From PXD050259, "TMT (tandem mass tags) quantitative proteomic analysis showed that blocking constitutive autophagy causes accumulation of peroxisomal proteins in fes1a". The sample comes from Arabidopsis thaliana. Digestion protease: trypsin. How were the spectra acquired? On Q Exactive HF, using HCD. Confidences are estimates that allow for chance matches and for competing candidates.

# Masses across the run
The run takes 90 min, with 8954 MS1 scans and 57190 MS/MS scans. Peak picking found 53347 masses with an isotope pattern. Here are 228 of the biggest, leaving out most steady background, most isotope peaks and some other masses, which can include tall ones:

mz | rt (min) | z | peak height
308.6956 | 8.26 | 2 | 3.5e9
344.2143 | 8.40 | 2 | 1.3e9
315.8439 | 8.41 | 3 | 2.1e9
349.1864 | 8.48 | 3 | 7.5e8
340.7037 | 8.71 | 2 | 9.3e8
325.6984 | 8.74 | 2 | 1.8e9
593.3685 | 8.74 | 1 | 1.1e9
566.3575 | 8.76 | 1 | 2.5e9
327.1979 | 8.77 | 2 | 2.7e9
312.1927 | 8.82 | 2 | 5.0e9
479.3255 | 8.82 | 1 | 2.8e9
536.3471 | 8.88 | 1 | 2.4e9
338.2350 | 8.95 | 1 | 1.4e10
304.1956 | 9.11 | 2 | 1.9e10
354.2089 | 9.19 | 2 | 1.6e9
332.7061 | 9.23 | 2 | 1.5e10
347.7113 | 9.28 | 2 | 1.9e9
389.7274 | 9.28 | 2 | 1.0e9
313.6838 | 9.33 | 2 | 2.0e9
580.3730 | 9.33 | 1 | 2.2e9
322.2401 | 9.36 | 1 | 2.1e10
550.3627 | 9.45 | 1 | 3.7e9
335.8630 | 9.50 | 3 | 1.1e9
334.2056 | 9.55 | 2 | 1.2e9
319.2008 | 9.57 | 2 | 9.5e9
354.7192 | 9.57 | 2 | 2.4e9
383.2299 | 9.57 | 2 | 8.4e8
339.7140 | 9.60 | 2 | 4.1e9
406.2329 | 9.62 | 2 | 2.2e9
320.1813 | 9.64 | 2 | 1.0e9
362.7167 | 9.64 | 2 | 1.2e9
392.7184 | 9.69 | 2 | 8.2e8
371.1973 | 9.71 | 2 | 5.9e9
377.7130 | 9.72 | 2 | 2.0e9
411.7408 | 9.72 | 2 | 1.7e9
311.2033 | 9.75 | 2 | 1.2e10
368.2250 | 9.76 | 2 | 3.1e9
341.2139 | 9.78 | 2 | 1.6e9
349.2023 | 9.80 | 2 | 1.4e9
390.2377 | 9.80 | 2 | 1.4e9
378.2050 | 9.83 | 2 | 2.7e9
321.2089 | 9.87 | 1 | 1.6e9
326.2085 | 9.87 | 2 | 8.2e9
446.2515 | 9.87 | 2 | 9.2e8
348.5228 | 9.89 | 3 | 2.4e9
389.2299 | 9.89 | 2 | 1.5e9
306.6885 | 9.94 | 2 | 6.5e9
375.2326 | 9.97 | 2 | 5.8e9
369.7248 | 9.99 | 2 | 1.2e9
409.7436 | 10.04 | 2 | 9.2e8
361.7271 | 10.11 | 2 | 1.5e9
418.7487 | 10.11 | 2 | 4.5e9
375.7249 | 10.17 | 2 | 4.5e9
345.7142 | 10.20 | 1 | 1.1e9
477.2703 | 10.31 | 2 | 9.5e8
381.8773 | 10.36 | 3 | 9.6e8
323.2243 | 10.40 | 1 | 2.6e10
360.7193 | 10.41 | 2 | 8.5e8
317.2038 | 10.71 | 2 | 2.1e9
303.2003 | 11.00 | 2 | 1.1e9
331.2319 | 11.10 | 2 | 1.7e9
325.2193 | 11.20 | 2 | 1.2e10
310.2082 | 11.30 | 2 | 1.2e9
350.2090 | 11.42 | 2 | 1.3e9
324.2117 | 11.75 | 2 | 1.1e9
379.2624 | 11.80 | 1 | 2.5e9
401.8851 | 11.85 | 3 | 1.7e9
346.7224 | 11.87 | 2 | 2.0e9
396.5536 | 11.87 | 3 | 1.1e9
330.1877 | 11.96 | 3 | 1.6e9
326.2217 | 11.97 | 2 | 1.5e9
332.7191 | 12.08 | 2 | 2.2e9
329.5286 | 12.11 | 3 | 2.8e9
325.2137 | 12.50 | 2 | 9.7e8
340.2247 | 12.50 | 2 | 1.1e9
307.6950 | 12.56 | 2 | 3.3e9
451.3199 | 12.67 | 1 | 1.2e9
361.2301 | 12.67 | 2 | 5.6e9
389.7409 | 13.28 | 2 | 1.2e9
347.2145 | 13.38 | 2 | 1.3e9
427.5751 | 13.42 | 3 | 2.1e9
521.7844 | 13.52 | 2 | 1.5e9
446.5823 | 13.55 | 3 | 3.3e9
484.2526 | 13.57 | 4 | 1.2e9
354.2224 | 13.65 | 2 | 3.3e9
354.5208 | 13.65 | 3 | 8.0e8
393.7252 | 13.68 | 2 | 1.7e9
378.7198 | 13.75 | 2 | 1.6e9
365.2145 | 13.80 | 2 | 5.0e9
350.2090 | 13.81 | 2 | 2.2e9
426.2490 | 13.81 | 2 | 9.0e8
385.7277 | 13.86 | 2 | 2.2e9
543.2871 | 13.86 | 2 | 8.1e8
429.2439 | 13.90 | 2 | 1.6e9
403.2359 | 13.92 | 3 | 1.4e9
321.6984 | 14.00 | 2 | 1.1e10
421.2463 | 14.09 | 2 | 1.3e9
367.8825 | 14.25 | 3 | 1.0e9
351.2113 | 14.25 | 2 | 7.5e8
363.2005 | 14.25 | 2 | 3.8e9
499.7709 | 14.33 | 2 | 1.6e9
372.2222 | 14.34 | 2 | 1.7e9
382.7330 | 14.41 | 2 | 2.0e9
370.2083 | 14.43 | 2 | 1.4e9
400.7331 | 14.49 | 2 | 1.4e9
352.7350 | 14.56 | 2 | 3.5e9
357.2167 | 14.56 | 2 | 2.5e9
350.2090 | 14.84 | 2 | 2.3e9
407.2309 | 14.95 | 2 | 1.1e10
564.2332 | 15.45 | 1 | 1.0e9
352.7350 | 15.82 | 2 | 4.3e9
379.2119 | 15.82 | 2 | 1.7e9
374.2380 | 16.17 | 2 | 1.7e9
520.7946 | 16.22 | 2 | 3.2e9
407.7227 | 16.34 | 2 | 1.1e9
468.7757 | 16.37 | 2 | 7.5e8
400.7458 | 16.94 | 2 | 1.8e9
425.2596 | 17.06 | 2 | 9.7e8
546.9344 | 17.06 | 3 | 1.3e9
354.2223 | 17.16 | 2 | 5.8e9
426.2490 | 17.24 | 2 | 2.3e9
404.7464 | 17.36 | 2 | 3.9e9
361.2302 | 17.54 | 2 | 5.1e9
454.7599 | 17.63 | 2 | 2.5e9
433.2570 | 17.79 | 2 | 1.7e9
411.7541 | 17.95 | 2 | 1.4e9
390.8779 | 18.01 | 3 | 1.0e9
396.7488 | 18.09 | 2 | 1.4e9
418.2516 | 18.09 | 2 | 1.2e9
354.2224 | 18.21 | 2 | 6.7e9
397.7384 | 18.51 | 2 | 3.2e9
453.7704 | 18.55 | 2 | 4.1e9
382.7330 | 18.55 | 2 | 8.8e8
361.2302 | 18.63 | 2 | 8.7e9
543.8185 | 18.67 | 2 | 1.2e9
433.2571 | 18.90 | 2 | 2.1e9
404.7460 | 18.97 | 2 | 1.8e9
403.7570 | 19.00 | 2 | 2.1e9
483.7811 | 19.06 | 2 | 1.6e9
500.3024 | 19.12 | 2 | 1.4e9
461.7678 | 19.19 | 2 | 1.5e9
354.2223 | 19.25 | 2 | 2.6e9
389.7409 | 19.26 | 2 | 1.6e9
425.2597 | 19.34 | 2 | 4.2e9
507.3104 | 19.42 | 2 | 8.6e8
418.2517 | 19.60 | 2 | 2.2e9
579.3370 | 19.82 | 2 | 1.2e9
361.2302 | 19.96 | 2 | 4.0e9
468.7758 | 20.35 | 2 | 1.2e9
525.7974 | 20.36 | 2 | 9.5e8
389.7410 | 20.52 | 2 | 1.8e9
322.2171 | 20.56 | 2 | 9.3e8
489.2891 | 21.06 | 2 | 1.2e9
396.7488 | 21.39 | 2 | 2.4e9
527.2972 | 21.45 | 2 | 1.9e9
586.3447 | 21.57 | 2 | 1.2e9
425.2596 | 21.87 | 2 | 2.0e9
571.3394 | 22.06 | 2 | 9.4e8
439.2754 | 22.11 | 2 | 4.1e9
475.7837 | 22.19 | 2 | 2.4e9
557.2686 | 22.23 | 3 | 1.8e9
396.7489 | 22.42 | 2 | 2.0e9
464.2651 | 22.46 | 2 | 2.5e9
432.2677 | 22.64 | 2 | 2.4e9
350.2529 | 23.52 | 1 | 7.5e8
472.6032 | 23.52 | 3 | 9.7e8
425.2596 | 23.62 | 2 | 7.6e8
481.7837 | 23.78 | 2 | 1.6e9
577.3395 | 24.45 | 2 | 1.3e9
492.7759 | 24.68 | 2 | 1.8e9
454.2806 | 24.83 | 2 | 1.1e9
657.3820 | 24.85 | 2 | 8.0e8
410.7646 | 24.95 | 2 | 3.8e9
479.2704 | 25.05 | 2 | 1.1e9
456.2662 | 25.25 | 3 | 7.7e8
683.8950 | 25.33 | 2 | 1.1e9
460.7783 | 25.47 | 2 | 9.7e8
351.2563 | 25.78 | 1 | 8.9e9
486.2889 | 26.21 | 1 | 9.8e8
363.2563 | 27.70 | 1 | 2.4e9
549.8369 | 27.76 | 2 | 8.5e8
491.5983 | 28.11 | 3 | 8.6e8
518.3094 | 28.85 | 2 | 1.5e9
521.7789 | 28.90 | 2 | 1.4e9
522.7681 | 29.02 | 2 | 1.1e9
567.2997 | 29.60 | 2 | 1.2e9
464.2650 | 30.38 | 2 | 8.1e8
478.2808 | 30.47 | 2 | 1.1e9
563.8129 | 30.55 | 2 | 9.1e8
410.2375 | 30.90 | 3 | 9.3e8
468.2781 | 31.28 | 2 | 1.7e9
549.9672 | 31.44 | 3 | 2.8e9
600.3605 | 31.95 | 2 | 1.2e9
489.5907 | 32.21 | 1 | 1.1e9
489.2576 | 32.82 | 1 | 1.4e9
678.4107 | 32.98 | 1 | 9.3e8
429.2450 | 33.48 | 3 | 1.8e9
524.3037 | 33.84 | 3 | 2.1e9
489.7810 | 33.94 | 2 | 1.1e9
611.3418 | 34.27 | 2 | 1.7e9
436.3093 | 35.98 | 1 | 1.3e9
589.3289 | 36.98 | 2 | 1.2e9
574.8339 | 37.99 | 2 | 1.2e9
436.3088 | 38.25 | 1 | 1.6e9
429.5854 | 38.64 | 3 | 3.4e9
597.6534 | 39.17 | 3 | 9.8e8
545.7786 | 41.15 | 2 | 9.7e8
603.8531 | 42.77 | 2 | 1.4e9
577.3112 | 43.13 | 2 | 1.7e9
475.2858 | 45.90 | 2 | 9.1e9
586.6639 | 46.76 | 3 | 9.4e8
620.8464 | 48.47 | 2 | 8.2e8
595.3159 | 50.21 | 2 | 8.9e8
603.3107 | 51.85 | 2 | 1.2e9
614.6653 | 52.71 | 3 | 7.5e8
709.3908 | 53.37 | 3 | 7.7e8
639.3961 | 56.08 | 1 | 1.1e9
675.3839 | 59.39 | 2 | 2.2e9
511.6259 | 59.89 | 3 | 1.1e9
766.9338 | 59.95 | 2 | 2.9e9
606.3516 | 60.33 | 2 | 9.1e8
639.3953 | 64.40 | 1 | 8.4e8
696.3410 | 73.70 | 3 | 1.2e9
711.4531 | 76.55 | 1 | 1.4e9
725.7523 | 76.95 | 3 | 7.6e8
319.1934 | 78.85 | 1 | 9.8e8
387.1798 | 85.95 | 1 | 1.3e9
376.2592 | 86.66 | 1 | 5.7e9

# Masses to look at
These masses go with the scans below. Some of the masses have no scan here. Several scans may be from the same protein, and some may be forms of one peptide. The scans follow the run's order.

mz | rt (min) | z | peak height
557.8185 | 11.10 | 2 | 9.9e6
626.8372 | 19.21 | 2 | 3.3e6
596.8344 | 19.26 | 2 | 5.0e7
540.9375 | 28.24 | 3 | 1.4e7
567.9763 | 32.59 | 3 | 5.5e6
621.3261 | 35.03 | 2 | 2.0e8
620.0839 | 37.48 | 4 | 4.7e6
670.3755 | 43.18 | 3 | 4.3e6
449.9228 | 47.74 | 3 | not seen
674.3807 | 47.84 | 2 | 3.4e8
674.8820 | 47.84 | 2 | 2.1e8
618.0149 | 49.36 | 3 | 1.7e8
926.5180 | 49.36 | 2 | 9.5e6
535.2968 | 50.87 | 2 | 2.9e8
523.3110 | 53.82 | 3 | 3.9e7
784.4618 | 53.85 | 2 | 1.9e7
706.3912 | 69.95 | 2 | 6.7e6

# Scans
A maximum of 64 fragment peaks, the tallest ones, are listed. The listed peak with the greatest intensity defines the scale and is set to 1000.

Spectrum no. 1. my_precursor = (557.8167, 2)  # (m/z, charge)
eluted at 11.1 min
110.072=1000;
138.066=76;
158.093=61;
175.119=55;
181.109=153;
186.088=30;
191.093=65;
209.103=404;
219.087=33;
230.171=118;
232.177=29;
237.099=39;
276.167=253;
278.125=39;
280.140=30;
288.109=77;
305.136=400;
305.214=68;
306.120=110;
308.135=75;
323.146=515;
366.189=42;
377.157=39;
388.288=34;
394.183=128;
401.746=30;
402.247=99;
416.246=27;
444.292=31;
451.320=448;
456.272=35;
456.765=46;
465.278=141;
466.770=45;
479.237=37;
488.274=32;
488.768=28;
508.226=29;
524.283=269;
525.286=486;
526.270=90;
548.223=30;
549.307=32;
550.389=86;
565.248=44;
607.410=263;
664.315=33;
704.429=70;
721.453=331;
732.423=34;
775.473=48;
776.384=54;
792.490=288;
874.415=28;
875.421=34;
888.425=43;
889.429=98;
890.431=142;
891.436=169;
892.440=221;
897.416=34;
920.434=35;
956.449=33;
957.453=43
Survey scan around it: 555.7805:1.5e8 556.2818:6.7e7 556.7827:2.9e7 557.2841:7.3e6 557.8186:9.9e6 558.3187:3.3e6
Ions assigned:
- imm H, 110.072
- a2+, 158.093
- AH-CO internal, 181.109
- b2+, 186.088
- AH internal, 209.103
- AHA internal, 280.140
- b3-H2O+, 305.136
- whole tag, 305.214
- b3-NH3+, 306.120
- b3+, 323.146
- a4+, 366.189
- b4-NH3+, 377.157
- b4+, 394.183
- y1+, 451.320
- y6-NH3++, 456.765
- y6++, 465.278
- b5+, 508.226
- b6-NH3+, 548.223
- precursor-NH3++, 549.307
- y2+, 550.389
- b6+, 565.248
- y3+, 607.410
- b7+, 664.315
- y4-NH3+, 704.429
- y4+, 721.453
- y5+, 792.490
Plausible peptides:
#1 NAHANGVK[TMTpro] (confidence 99%)

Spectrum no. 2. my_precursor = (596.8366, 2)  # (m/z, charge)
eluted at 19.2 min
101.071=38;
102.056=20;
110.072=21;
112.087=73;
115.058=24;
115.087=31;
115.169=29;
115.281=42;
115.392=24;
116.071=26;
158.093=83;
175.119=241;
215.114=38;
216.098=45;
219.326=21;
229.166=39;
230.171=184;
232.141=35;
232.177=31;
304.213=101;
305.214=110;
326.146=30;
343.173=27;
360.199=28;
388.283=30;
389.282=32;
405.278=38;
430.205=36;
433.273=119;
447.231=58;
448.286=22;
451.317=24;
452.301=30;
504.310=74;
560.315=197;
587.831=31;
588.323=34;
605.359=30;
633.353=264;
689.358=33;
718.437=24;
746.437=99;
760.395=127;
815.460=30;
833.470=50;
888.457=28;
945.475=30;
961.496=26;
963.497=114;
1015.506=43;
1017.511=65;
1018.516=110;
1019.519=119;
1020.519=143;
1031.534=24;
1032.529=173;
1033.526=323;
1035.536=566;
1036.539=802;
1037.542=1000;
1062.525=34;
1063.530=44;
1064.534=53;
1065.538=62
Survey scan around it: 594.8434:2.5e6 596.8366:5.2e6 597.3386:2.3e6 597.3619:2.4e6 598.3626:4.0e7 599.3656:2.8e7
Ions assigned:
- imm Q, 101.071
- imm E, 102.056
- imm R-NH3, 112.087
- y1-NH3+, 158.093
- y1+, 175.119
- y2-NH3+, 215.114
- y2+, 232.141
- whole tag, 305.214
- y3-NH3+, 343.173
- y3+, 360.199
- a1+, 405.278
- y4-NH3+, 430.205
- b1+, 433.273
- y4+, 447.231
- b2+, 504.310
- y5+, 560.315
- precursor-H2O++, 587.831
- precursor-NH3++, 588.323
- a3+, 605.359
- b3+, 633.353
- y6+, 689.358
- a4+, 718.437
- b4+, 746.437
- y7+, 760.395
- b5-H2O+, 815.460
- b5+, 833.470
Plausible peptides:
#1 [TMTpro]-QAEISQGR (confidence 99%)

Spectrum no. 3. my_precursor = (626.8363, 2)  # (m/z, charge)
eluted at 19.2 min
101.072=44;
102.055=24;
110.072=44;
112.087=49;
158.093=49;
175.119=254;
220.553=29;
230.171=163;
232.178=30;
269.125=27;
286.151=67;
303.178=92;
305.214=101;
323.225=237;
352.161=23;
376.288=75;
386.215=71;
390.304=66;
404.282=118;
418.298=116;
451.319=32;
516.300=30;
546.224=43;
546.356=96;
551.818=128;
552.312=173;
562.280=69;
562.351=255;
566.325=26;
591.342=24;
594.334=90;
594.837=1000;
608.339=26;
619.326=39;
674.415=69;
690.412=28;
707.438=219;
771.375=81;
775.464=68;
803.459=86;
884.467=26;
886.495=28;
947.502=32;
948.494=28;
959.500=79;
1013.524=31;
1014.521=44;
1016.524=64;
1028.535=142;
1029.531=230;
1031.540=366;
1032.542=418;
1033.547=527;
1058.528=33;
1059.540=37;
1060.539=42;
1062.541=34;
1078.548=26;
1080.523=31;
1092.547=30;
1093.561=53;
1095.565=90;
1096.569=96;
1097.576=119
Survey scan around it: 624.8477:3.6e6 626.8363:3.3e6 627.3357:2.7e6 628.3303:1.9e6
Ions assigned:
- imm Q, 101.072
- imm E, 102.055
- imm R-NH3, 112.087
- y1-NH3+, 158.093
- y1+, 175.119
- y2-NH3+, 286.151
- y2+, 303.178
- whole tag, 305.214
- y3-CH4SO+, 386.215
- a1+, 390.304
- b1+, 418.298
- b2+, 546.356
- precursor-CH4SO++, 594.837
- b3+, 674.415
- y6-CH4SO+, 771.375
- a4+, 775.464
- b4+, 803.459
- b5-CH4SO+, 886.495
- b6-H2O+, 1060.539
- b6+, 1078.548
Plausible peptides:
#1 [TMTpro]-IQQEM[Oxidation]QR (confidence 90%)

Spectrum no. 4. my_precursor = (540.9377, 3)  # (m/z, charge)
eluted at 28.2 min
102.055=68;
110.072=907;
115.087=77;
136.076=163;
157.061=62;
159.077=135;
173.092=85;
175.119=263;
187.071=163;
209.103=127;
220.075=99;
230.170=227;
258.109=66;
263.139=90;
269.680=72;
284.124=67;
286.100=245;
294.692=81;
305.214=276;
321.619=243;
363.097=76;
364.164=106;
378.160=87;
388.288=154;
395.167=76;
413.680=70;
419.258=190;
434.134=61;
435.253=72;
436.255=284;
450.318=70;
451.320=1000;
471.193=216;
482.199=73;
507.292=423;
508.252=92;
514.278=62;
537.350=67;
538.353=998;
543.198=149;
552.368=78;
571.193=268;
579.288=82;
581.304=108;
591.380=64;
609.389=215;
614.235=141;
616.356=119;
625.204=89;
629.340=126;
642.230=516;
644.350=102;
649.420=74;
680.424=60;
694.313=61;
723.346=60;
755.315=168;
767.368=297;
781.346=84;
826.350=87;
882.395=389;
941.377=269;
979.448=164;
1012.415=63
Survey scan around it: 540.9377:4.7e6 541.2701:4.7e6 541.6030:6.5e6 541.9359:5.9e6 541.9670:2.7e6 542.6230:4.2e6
Ions assigned:
- imm H, 110.072
- AS internal, 159.077
- DA internal, 187.071
- AH internal, 209.103
- a2+, 220.075
- ADA internal, 258.109
- y2++, 269.680
- b5++, 286.100
- whole tag, 305.214
- b6++, 321.619
- b3+, 363.097
- b7++, 378.160
- DAHA internal, 395.167
- b8++, 413.680
- b4+, 434.134
- y1+, 451.320
- b9++, 471.193
- y2+, 538.353
- a5+, 543.198
- b5+, 571.193
- y3-H2O+, 591.380
- y3+, 609.389
- a6+, 614.235
- b6+, 642.230
- y4+, 680.424
- b7+, 755.315
- b8+, 826.350
- b9+, 941.377
- b10+, 1012.415
Plausible peptides:
#1 C[Carbamidomethyl]SDAHAIADAASK[TMTpro] (confidence 99%)

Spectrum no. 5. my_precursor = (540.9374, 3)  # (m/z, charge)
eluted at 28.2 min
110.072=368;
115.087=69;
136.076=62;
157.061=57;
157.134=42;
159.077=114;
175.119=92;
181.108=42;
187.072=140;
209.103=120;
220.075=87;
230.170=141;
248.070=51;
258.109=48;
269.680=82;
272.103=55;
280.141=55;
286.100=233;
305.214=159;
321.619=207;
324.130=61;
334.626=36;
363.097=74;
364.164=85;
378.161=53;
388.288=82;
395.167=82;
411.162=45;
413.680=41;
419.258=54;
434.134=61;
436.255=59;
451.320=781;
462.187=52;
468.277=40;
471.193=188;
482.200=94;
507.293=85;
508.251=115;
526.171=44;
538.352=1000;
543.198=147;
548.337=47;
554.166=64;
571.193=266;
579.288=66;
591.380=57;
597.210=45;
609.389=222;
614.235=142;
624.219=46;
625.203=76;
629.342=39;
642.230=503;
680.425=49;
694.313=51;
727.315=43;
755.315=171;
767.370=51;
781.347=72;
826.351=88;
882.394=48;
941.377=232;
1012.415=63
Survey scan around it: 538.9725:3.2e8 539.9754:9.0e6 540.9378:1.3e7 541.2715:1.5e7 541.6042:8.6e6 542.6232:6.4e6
The same precursor as scan 4 and at about the same time. Shared peaks include scan 4's b9+, b9++, b10+, y1+, y2+, y2++, y3+ and y4+.
Ions assigned:
- imm H, 110.072
- AS internal, 159.077
- AH-CO internal, 181.108
- DA internal, 187.072
- AH internal, 209.103
- a2+, 220.075
- b2+, 248.070
- ADA internal, 258.109
- y2++, 269.680
- AHA internal, 280.141
- b5++, 286.100
- whole tag, 305.214
- b6++, 321.619
- DAH internal, 324.130
- b3+, 363.097
- b7++, 378.161
- DAHA internal, 395.167
- SDAH internal, 411.162
- b8++, 413.680
- b4+, 434.134
- y1+, 451.320
- b9-H2O++, 462.187
- b9++, 471.193
- y2+, 538.352
- a5+, 543.198
- b5+, 571.193
- y3-H2O+, 591.380
- y3+, 609.389
- a6+, 614.235
- b6-H2O+, 624.219
- b6+, 642.230
- y4+, 680.425
- a7+, 727.315
- b7+, 755.315
- b8+, 826.351
- b9+, 941.377
- b10+, 1012.415
Plausible peptides:
#1 C[Carbamidomethyl]SDAHAIADAASK[TMTpro] (confidence 99%)

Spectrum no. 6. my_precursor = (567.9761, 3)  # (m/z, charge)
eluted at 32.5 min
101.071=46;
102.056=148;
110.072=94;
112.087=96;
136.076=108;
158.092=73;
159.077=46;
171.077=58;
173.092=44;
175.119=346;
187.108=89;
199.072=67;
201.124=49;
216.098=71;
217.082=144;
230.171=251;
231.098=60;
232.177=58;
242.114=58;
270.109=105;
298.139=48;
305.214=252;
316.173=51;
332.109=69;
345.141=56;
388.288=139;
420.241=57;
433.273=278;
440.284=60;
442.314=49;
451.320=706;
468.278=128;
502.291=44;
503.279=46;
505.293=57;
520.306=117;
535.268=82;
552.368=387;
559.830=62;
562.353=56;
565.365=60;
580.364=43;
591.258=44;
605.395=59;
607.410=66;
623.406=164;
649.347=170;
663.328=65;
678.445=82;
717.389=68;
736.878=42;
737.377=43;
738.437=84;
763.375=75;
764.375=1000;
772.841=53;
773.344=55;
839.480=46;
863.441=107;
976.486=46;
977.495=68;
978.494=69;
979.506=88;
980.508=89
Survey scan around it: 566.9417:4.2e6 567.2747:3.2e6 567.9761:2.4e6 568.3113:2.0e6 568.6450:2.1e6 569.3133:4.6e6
Ions assigned:
- imm Q, 101.071
- imm E, 102.056
- AT internal, 173.092
- SE-H2O internal, 199.072
- VT internal, 201.124
- SE internal, 217.082
- whole tag, 305.214
- SED internal, 332.109
- y5++, 420.241
- b1+, 433.273
- y1+, 451.320
- b2-H2O+, 502.291
- b2-NH3+, 503.279
- b2+, 520.306
- y2+, 552.368
- y3-H2O+, 605.395
- y3+, 623.406
- b3+, 649.347
- y4+, 738.437
- b4+, 764.375
- y5+, 839.480
- b5+, 863.441
Plausible peptides:
#1 [TMTpro]-QSEDVTDATK[TMTpro] (confidence 99%)

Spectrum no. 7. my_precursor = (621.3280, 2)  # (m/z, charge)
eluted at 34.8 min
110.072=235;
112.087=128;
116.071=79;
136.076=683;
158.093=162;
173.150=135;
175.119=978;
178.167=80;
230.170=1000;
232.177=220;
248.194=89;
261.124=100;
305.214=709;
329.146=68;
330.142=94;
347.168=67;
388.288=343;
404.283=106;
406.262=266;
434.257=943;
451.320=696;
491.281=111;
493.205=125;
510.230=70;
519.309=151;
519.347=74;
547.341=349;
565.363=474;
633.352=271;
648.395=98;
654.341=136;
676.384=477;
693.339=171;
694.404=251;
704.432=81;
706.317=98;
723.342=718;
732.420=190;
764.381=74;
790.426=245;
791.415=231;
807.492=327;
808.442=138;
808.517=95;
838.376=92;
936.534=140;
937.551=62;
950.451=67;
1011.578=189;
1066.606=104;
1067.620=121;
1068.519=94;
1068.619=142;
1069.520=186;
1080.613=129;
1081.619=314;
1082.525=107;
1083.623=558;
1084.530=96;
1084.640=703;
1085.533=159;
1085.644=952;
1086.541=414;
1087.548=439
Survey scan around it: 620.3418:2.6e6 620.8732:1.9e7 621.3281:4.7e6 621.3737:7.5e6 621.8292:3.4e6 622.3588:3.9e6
Ions assigned:
- imm R-NH3, 112.087
- imm Y, 136.076
- y1-NH3+, 158.093
- y1+, 175.119
- whole tag, 305.214
- DNV internal, 329.146
- y3-NH3+, 330.142
- y3+, 347.168
- b1+, 404.283
- y4-NH3+, 493.205
- y4+, 510.230
- b2+, 519.309
- b3+, 633.352
- y6-NH3+, 706.317
- y6+, 723.342
- b4+, 732.420
- y7+, 838.376
Plausible peptides:
#1 [TMTpro]-VDNVYGDR (confidence 99%)

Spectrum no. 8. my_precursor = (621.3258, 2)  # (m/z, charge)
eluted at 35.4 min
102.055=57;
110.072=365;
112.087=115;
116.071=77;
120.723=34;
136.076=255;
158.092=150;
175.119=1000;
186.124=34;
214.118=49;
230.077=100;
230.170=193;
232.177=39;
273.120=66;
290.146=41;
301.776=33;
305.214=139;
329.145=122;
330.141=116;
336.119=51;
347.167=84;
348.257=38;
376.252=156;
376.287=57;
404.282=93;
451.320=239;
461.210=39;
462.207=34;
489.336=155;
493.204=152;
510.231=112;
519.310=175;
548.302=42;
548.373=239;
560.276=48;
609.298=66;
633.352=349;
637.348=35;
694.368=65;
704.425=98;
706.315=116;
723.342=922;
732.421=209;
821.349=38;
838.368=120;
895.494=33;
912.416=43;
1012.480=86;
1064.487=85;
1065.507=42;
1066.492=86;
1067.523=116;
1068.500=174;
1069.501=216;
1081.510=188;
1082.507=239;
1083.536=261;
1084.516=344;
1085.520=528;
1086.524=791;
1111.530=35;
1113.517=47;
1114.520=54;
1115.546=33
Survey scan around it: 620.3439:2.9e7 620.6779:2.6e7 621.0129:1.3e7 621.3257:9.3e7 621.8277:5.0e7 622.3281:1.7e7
The same precursor as scan 7. Shared peaks include that scan's b2+, b3+, b4+, y1+, y3+, y4+, y6+ and y7+.
Ions assigned:
- imm R-NH3, 112.087
- imm Y, 136.076
- y1-NH3+, 158.092
- y1+, 175.119
- NV-CO internal, 186.124
- NV internal, 214.118
- DN internal, 230.077
- y2-NH3+, 273.120
- y2+, 290.146
- whole tag, 305.214
- DNV internal, 329.145
- y3-NH3+, 330.141
- YGD internal, 336.119
- y3+, 347.167
- a1+, 376.287
- b1+, 404.282
- y4-NH3+, 493.204
- y4+, 510.231
- b2+, 519.310
- y5+, 609.298
- b3+, 633.352
- a4+, 704.425
- y6-NH3+, 706.315
- y6+, 723.342
- b4+, 732.421
- y7-NH3+, 821.349
- y7+, 838.368
- b7+, 1067.523
Plausible peptides:
#1 [TMTpro]-VDNVYGDR (confidence 99%)

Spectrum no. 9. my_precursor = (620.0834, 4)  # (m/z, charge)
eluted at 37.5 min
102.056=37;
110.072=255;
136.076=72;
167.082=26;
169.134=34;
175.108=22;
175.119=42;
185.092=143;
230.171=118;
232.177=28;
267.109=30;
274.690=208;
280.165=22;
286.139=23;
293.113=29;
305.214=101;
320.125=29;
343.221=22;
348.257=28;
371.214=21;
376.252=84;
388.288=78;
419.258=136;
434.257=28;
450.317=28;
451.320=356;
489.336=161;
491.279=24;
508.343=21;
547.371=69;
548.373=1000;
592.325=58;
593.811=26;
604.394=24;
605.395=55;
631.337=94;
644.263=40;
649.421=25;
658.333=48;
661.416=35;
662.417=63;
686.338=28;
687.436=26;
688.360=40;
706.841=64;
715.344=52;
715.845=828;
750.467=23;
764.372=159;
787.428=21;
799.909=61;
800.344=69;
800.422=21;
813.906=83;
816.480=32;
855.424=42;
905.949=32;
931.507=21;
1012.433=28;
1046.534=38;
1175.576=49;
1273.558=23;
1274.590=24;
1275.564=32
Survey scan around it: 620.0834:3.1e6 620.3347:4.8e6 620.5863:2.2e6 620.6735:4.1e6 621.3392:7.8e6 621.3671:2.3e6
Ions assigned:
- imm E, 102.056
- y2++, 274.690
- whole tag, 305.214
- b1+, 419.258
- y1+, 451.320
- y2+, 548.373
- b8++, 593.811
- b3+, 631.337
- y3+, 649.421
- b9++, 658.333
- b4+, 688.360
- b10-H2O++, 706.841
- b10++, 715.845
- y4+, 750.467
- b11++, 764.372
- b5+, 787.428
- b12++, 813.906
- b13-H2O++, 855.424
- b14-H2O++, 905.949
Plausible peptides:
#1 [TMTpro]-NPDGVQRDEDPVTTTPK[TMTpro] (confidence 99%)

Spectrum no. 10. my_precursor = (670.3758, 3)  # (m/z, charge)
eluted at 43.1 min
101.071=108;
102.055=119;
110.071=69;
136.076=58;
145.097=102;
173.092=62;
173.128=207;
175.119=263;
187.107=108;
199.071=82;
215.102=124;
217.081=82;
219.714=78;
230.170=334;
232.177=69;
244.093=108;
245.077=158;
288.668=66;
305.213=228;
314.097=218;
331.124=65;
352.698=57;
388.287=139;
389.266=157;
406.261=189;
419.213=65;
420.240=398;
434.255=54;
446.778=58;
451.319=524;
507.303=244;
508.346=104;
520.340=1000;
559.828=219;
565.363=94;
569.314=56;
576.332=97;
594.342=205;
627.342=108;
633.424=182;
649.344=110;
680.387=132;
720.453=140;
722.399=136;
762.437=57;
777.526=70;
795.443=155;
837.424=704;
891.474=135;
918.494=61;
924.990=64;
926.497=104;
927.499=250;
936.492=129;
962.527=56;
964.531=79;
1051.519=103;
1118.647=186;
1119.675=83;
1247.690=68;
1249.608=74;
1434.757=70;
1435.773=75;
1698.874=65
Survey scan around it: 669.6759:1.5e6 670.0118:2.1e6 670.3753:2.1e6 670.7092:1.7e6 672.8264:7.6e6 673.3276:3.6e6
Ions assigned:
- imm E, 102.055
- y1+, 175.119
- whole tag, 305.213
- y4++, 389.266
- b1+, 420.240
- y5++, 446.778
- y7++, 559.828
- b4+, 649.344
- b5+, 762.437
- y4+, 777.526
- y12++, 795.443
- b6+, 891.474
- y7+, 1118.647
- y8+, 1247.690
Plausible peptides:
#1 [TMTpro]-N[Deamidated]TAGIEPEDVAK[TMTpro]R (confidence 99%)

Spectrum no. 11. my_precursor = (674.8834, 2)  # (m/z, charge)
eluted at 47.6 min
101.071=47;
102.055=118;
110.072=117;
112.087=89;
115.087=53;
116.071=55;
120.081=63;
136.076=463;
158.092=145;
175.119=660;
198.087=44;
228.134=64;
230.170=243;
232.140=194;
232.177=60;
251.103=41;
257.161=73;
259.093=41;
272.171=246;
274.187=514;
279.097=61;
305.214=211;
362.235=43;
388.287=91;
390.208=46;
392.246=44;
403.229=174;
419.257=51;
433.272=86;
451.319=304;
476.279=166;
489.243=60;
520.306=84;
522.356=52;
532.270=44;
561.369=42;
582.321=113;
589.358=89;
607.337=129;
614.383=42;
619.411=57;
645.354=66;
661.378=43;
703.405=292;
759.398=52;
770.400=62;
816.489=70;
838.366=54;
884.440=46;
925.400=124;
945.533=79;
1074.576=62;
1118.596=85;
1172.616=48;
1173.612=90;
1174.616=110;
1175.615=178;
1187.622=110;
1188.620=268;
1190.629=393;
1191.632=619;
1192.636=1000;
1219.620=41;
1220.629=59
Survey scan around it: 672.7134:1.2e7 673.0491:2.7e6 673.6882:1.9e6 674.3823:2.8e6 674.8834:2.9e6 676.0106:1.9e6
Ions assigned:
- imm E, 102.055
- imm R-NH3, 112.087
- y1-NH3+, 158.092
- y1+, 175.119
- y2-NH3+, 257.161
- y2+, 274.187
- whole tag, 305.214
- b1+, 362.235
- y3+, 403.229
- b2+, 476.279
- y4+, 532.270
- a3+, 561.369
- b3+, 589.358
- y5+, 645.354
- b4+, 703.405
- y6+, 759.398
- b5+, 816.489
- b6+, 945.533
- b7+, 1074.576
Plausible peptides:
#1 [TMTpro]-GNINIEEVR isolated at M+1 (confidence 99%)

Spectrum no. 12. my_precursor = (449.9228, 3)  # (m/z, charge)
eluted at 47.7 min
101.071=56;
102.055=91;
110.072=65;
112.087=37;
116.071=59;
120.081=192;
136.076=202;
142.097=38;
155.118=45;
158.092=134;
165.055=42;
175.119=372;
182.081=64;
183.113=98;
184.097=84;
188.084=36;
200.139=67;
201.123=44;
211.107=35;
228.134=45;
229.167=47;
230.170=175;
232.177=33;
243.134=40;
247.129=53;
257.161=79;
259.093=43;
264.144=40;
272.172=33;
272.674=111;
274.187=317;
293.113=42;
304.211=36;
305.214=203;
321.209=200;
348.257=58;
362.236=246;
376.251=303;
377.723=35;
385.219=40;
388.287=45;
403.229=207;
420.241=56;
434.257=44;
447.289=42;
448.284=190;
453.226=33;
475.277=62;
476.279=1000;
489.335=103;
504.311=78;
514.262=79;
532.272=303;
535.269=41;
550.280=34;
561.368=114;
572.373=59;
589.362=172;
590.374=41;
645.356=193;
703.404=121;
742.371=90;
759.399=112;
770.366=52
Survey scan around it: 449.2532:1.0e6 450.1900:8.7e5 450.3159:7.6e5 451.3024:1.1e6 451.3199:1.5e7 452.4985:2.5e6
Ions assigned:
- imm E, 102.055
- imm R-NH3, 112.087
- y1-NH3+, 158.092
- y1+, 175.119
- NI-CO internal, 200.139
- NI internal, 228.134
- IE internal, 243.134
- y2-NH3+, 257.161
- EE internal, 259.093
- y2+, 274.187
- whole tag, 305.214
- b1+, 362.236
- y3-H2O+, 385.219
- y3+, 403.229
- a2+, 448.284
- b2+, 476.279
- y4-H2O+, 514.262
- y4+, 532.272
- a3+, 561.368
- b3+, 589.362
- y5+, 645.356
- b4+, 703.404
- y6-NH3+, 742.371
- y6+, 759.399
Plausible peptides:
#1 [TMTpro]-GNINIEEVR (confidence 99%)

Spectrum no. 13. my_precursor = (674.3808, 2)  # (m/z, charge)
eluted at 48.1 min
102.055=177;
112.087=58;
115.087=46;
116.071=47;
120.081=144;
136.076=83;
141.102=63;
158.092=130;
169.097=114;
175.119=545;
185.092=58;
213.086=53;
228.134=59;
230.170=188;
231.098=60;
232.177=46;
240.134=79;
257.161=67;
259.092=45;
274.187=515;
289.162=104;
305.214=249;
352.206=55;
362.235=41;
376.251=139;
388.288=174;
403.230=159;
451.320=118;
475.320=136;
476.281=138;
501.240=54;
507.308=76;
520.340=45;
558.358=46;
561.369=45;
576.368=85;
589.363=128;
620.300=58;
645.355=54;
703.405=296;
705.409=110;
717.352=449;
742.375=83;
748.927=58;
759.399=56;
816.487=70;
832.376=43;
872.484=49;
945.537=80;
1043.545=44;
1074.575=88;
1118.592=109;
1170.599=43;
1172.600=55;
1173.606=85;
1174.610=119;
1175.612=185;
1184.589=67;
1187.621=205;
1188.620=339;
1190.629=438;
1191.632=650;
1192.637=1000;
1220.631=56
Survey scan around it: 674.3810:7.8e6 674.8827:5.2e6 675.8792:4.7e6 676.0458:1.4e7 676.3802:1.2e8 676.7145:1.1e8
Same neutral mass as scan 12, at another charge and at about the same time. Shared peaks include scan 12's b2+, b3+, b4+, y1+, y2+, y3+, y5+ and y6+.
Ions assigned:
- imm E, 102.055
- imm R-NH3, 112.087
- y1-NH3+, 158.092
- y1+, 175.119
- y2-NH3+, 257.161
- y2+, 274.187
- whole tag, 305.214
- b1+, 362.235
- y3+, 403.230
- b2+, 476.281
- a3+, 561.369
- b3+, 589.363
- y5+, 645.355
- b4+, 703.405
- y6-NH3+, 742.375
- y6+, 759.399
- b5+, 816.487
- y7+, 872.484
- b6+, 945.537
- b7+, 1074.575
Plausible peptides:
#1 [TMTpro]-GNINIEEVR (confidence 99%)

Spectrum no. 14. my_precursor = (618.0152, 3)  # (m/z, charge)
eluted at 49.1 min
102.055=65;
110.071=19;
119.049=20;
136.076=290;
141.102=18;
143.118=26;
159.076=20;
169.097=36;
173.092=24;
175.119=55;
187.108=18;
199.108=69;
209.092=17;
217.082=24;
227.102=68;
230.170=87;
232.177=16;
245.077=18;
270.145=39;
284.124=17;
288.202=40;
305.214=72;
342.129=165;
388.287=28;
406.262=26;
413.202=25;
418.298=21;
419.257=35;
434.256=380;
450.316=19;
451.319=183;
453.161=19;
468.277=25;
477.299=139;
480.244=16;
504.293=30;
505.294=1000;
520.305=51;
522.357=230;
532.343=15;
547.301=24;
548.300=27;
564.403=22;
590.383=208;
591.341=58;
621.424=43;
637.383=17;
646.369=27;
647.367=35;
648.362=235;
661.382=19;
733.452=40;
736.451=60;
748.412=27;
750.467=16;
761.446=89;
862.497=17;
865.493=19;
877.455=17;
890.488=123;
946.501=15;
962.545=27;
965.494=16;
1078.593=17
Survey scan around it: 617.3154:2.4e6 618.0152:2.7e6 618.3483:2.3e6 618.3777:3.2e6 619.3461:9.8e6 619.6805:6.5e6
Ions assigned:
- imm E, 102.055
- whole tag, 305.214
- PED internal, 342.129
- b1+, 419.257
- y1+, 451.319
- b2+, 520.305
- y2+, 522.357
- b3+, 591.341
- y3+, 621.424
- b4+, 648.362
- a5+, 733.452
- y4+, 736.451
- b5+, 761.446
- a6+, 862.497
- y5+, 865.493
- b6+, 890.488
- y6+, 962.545
Plausible peptides:
#1 [TMTpro]-NTAGIEPEDVAK[TMTpro] (confidence 99%)

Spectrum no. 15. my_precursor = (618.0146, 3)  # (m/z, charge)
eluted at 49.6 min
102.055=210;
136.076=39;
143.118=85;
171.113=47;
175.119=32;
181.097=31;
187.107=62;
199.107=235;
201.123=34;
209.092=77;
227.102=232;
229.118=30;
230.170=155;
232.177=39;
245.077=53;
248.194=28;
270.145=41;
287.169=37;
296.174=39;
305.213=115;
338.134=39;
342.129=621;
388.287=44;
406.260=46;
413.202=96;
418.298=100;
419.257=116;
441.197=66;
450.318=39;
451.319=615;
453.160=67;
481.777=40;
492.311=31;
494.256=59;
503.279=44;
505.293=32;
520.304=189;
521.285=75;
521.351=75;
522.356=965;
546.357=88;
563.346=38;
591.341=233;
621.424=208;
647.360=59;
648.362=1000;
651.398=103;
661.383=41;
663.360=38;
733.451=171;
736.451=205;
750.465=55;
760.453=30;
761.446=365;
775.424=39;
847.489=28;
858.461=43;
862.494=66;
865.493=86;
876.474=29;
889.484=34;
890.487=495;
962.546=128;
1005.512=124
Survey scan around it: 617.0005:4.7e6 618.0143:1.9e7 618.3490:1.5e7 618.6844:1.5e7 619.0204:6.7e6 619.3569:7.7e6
The same precursor as scan 14. Shared peaks include scan 14's b5+, b6+, y1+, y2+, y3+, y4+, y5+ and y6+.
Ions assigned:
- imm E, 102.055
- GI-CO internal, 143.118
- GI internal, 171.113
- EP-CO internal, 199.107
- EP-H2O internal, 209.092
- EP internal, 227.102
- ED internal, 245.077
- whole tag, 305.213
- PED internal, 342.129
- b1+, 419.257
- PEDV internal, 441.197
- y1+, 451.319
- y6++, 481.777
- a2+, 492.311
- b2-NH3+, 503.279
- b2+, 520.304
- y2+, 522.356
- a3+, 563.346
- b3+, 591.341
- y3+, 621.424
- b4+, 648.362
- a5+, 733.451
- y4+, 736.451
- b5+, 761.446
- y5-H2O+, 847.489
- a6+, 862.494
- y5+, 865.493
- b6+, 890.487
- y6+, 962.546
Plausible peptides:
#1 [TMTpro]-NTAGIEPEDVAK[TMTpro] (confidence 99%)

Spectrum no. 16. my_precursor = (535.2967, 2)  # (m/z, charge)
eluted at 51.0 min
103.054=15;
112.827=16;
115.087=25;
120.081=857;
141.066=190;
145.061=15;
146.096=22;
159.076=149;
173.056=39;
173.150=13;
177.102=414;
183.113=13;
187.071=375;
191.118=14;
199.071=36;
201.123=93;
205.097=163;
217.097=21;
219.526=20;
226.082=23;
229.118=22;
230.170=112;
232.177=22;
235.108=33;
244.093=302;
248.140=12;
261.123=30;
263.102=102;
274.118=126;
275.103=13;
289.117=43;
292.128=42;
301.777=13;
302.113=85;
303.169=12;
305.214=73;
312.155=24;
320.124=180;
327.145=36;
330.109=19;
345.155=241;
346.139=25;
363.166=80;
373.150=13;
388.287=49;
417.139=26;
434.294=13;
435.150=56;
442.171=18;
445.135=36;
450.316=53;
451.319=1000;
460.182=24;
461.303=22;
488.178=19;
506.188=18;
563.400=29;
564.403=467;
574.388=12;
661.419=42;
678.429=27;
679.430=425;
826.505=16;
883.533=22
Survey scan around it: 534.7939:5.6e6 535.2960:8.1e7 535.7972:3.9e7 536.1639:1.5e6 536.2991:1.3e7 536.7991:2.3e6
Ions assigned:
- imm F, 120.081
- DG-CO internal, 145.061
- a2+, 159.076
- DG internal, 173.056
- GF-CO internal, 177.102
- b2+, 187.071
- DL-CO internal, 201.123
- GF internal, 205.097
- b3-H2O+, 226.082
- DL internal, 229.118
- FD-CO internal, 235.108
- b3+, 244.093
- FD internal, 263.102
- whole tag, 305.214
- DGF internal, 320.124
- b4-H2O+, 373.150
- y1-NH3+, 434.294
- DGFD internal, 435.150
- y1+, 451.319
- b5-H2O+, 488.178
- b5+, 506.188
- y2+, 564.403
- y3-H2O+, 661.419
- y3+, 679.430
- y4+, 826.505
Plausible peptides:
#1 ADGFDLK[TMTpro] (confidence 95%)

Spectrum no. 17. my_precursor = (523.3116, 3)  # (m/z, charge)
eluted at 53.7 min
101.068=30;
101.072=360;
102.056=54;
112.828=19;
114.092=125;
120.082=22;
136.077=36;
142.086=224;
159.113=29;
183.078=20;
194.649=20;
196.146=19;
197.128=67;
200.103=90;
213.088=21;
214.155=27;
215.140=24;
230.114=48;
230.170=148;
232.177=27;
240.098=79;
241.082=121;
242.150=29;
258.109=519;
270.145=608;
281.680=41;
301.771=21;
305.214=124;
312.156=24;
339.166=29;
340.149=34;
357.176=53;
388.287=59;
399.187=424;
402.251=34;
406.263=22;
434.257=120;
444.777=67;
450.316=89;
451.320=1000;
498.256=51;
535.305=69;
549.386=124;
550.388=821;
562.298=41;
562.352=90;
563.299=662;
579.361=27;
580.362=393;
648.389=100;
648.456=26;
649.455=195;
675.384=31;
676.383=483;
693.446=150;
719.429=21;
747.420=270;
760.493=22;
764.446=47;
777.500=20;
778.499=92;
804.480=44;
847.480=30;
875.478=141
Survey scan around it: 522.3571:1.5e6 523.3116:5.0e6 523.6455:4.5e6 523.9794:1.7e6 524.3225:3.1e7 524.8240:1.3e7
Ions assigned:
- imm Q, 101.072
- imm E, 102.056
- AQ internal, 200.103
- QI-CO internal, 214.155
- QI internal, 242.150
- y2-H2O++, 281.680
- whole tag, 305.214
- y4-H2O++, 402.251
- a1+, 406.263
- b1+, 434.257
- y1+, 451.320
- a2+, 535.305
- y2-H2O+, 562.352
- b2+, 563.299
- y2+, 580.362
- a3+, 648.389
- b3+, 676.383
- y3+, 693.446
- a4+, 719.429
- b4+, 747.420
- y4-NH3+, 804.480
- a5+, 847.480
- b5+, 875.478
Plausible peptides:
#1 [TMTpro]-EEIAQIEK[TMTpro] (confidence 99%)

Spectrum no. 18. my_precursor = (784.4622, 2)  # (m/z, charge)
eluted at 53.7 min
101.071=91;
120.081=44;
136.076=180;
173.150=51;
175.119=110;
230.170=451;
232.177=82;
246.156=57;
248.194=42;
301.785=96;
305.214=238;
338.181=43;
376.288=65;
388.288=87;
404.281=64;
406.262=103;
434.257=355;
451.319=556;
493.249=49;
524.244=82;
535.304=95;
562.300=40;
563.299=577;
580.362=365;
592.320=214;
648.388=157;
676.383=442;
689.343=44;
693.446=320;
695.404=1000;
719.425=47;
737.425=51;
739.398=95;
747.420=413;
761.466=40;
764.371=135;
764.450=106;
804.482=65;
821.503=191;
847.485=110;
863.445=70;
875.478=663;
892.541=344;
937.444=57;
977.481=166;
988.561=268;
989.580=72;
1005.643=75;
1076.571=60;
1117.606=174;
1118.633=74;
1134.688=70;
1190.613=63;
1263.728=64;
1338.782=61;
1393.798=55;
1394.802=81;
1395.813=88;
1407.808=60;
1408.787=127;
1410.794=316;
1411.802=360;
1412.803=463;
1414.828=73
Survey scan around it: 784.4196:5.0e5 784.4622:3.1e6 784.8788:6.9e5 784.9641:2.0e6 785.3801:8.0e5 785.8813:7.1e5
Same neutral mass as scan 17, at another charge and at about the same time. Shared peaks include that scan's b1+, b2+, b3+, b4+, b5+, y1+, y2+ and y3+.
Ions assigned:
- imm Q, 101.071
- whole tag, 305.214
- a1+, 406.262
- b1+, 434.257
- y1+, 451.319
- a2+, 535.304
- b2+, 563.299
- y2+, 580.362
- a3+, 648.388
- b3+, 676.383
- y3+, 693.446
- a4+, 719.425
- b4+, 747.420
- y4-NH3+, 804.482
- y4+, 821.503
- a5+, 847.485
- b5+, 875.478
- y5+, 892.541
- b6+, 988.561
- b7+, 1117.606
Plausible peptides:
#1 [TMTpro]-EEIAQIEK[TMTpro] (confidence 99%)

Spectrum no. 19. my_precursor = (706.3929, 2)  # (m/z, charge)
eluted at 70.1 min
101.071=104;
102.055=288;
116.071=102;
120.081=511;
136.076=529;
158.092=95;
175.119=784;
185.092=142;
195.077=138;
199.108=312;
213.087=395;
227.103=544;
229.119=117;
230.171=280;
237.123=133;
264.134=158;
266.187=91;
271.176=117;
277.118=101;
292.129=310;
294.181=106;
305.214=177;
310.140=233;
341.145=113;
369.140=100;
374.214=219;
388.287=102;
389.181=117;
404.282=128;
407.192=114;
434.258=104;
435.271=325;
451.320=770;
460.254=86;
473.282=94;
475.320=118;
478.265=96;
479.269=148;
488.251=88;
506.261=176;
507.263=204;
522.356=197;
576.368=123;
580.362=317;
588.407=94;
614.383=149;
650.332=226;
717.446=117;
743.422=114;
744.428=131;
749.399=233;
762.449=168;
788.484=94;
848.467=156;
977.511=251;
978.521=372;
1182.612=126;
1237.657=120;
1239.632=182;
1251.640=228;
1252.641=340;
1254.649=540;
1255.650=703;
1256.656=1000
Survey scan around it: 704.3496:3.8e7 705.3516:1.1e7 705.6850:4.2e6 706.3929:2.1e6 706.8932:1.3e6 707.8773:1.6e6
Ions assigned:
- imm E, 102.055
- imm F, 120.081
- y1-NH3+, 158.092
- y1+, 175.119
- y2-NH3+, 271.176
- whole tag, 305.214
- b1+, 434.258
- y3+, 435.271
- b3+, 650.332
- b4+, 749.399
- y6+, 762.449
- b5+, 848.467
- b6+, 977.511
- y8+, 978.521
- b8+, 1237.657
Plausible peptides:
#1 [TMTpro]-ESEVVEFIR (confidence 99%)

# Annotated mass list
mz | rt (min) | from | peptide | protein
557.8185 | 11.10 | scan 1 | NAHANGVK[TMTpro] | GLDP1 (or a close relative)
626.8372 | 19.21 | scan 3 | [TMTpro]-IQQEM[Oxidation]QR | PDS5A
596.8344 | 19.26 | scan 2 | [TMTpro]-QAEISQGR | GLDP1 (or a close relative)
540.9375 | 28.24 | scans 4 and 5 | C[Carbamidomethyl]SDAHAIADAASK[TMTpro] | GLDP1
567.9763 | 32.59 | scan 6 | [TMTpro]-QSEDVTDATK[TMTpro] | PDS5A
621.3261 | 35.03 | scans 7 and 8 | [TMTpro]-VDNVYGDR | GLDP1 (or a close relative)
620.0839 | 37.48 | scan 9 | [TMTpro]-NPDGVQRDEDPVTTTPK[TMTpro] | PDS5A
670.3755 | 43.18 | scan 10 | [TMTpro]-N[Deamidated]TAGIEPEDVAK[TMTpro]R | GLDP1 (or a close relative)
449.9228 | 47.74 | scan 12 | [TMTpro]-GNINIEEVR | GLDP1
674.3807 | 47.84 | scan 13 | [TMTpro]-GNINIEEVR | GLDP1
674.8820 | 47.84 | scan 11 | [TMTpro]-GNINIEEVR isolated at M+1 | GLDP1
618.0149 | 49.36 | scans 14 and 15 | [TMTpro]-NTAGIEPEDVAK[TMTpro] | GLDP1 (or a close relative)
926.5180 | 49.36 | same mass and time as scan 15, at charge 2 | [TMTpro]-NTAGIEPEDVAK[TMTpro] | GLDP1 (or a close relative)
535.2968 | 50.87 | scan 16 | ADGFDLK[TMTpro] | GLDP1 (or a close relative)
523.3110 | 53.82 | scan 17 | [TMTpro]-EEIAQIEK[TMTpro] | GLDP1
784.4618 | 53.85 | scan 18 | [TMTpro]-EEIAQIEK[TMTpro] | GLDP1
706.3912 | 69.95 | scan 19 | [TMTpro]-ESEVVEFIR | PDS5A

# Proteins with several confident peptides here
- Scans 1, 2, 4, 5, 7, 8, 10, 11, 12, 13, 14, 15, 16, 17 and 18: 9 peptides of Glycine dehydrogenase (decarboxylating) 1, mitochondrial (GLDP1, Q94B78). These scans cover residues 183-190, 257-263, 302-309, 463-475, 694-702, 895-907, 951-958 and 1011-1018 of its 1037 residues. 6 of the peptides could also come from a close relative.
- Scans 3, 6, 9 and 19: 4 peptides of Sister chromatid cohesion protein PDS5 homolog A (PDS5A, B6EUB3). These scans cover residues 496-502, 764-772, 1036-1045 and 1448-1464 of its 1605 residues.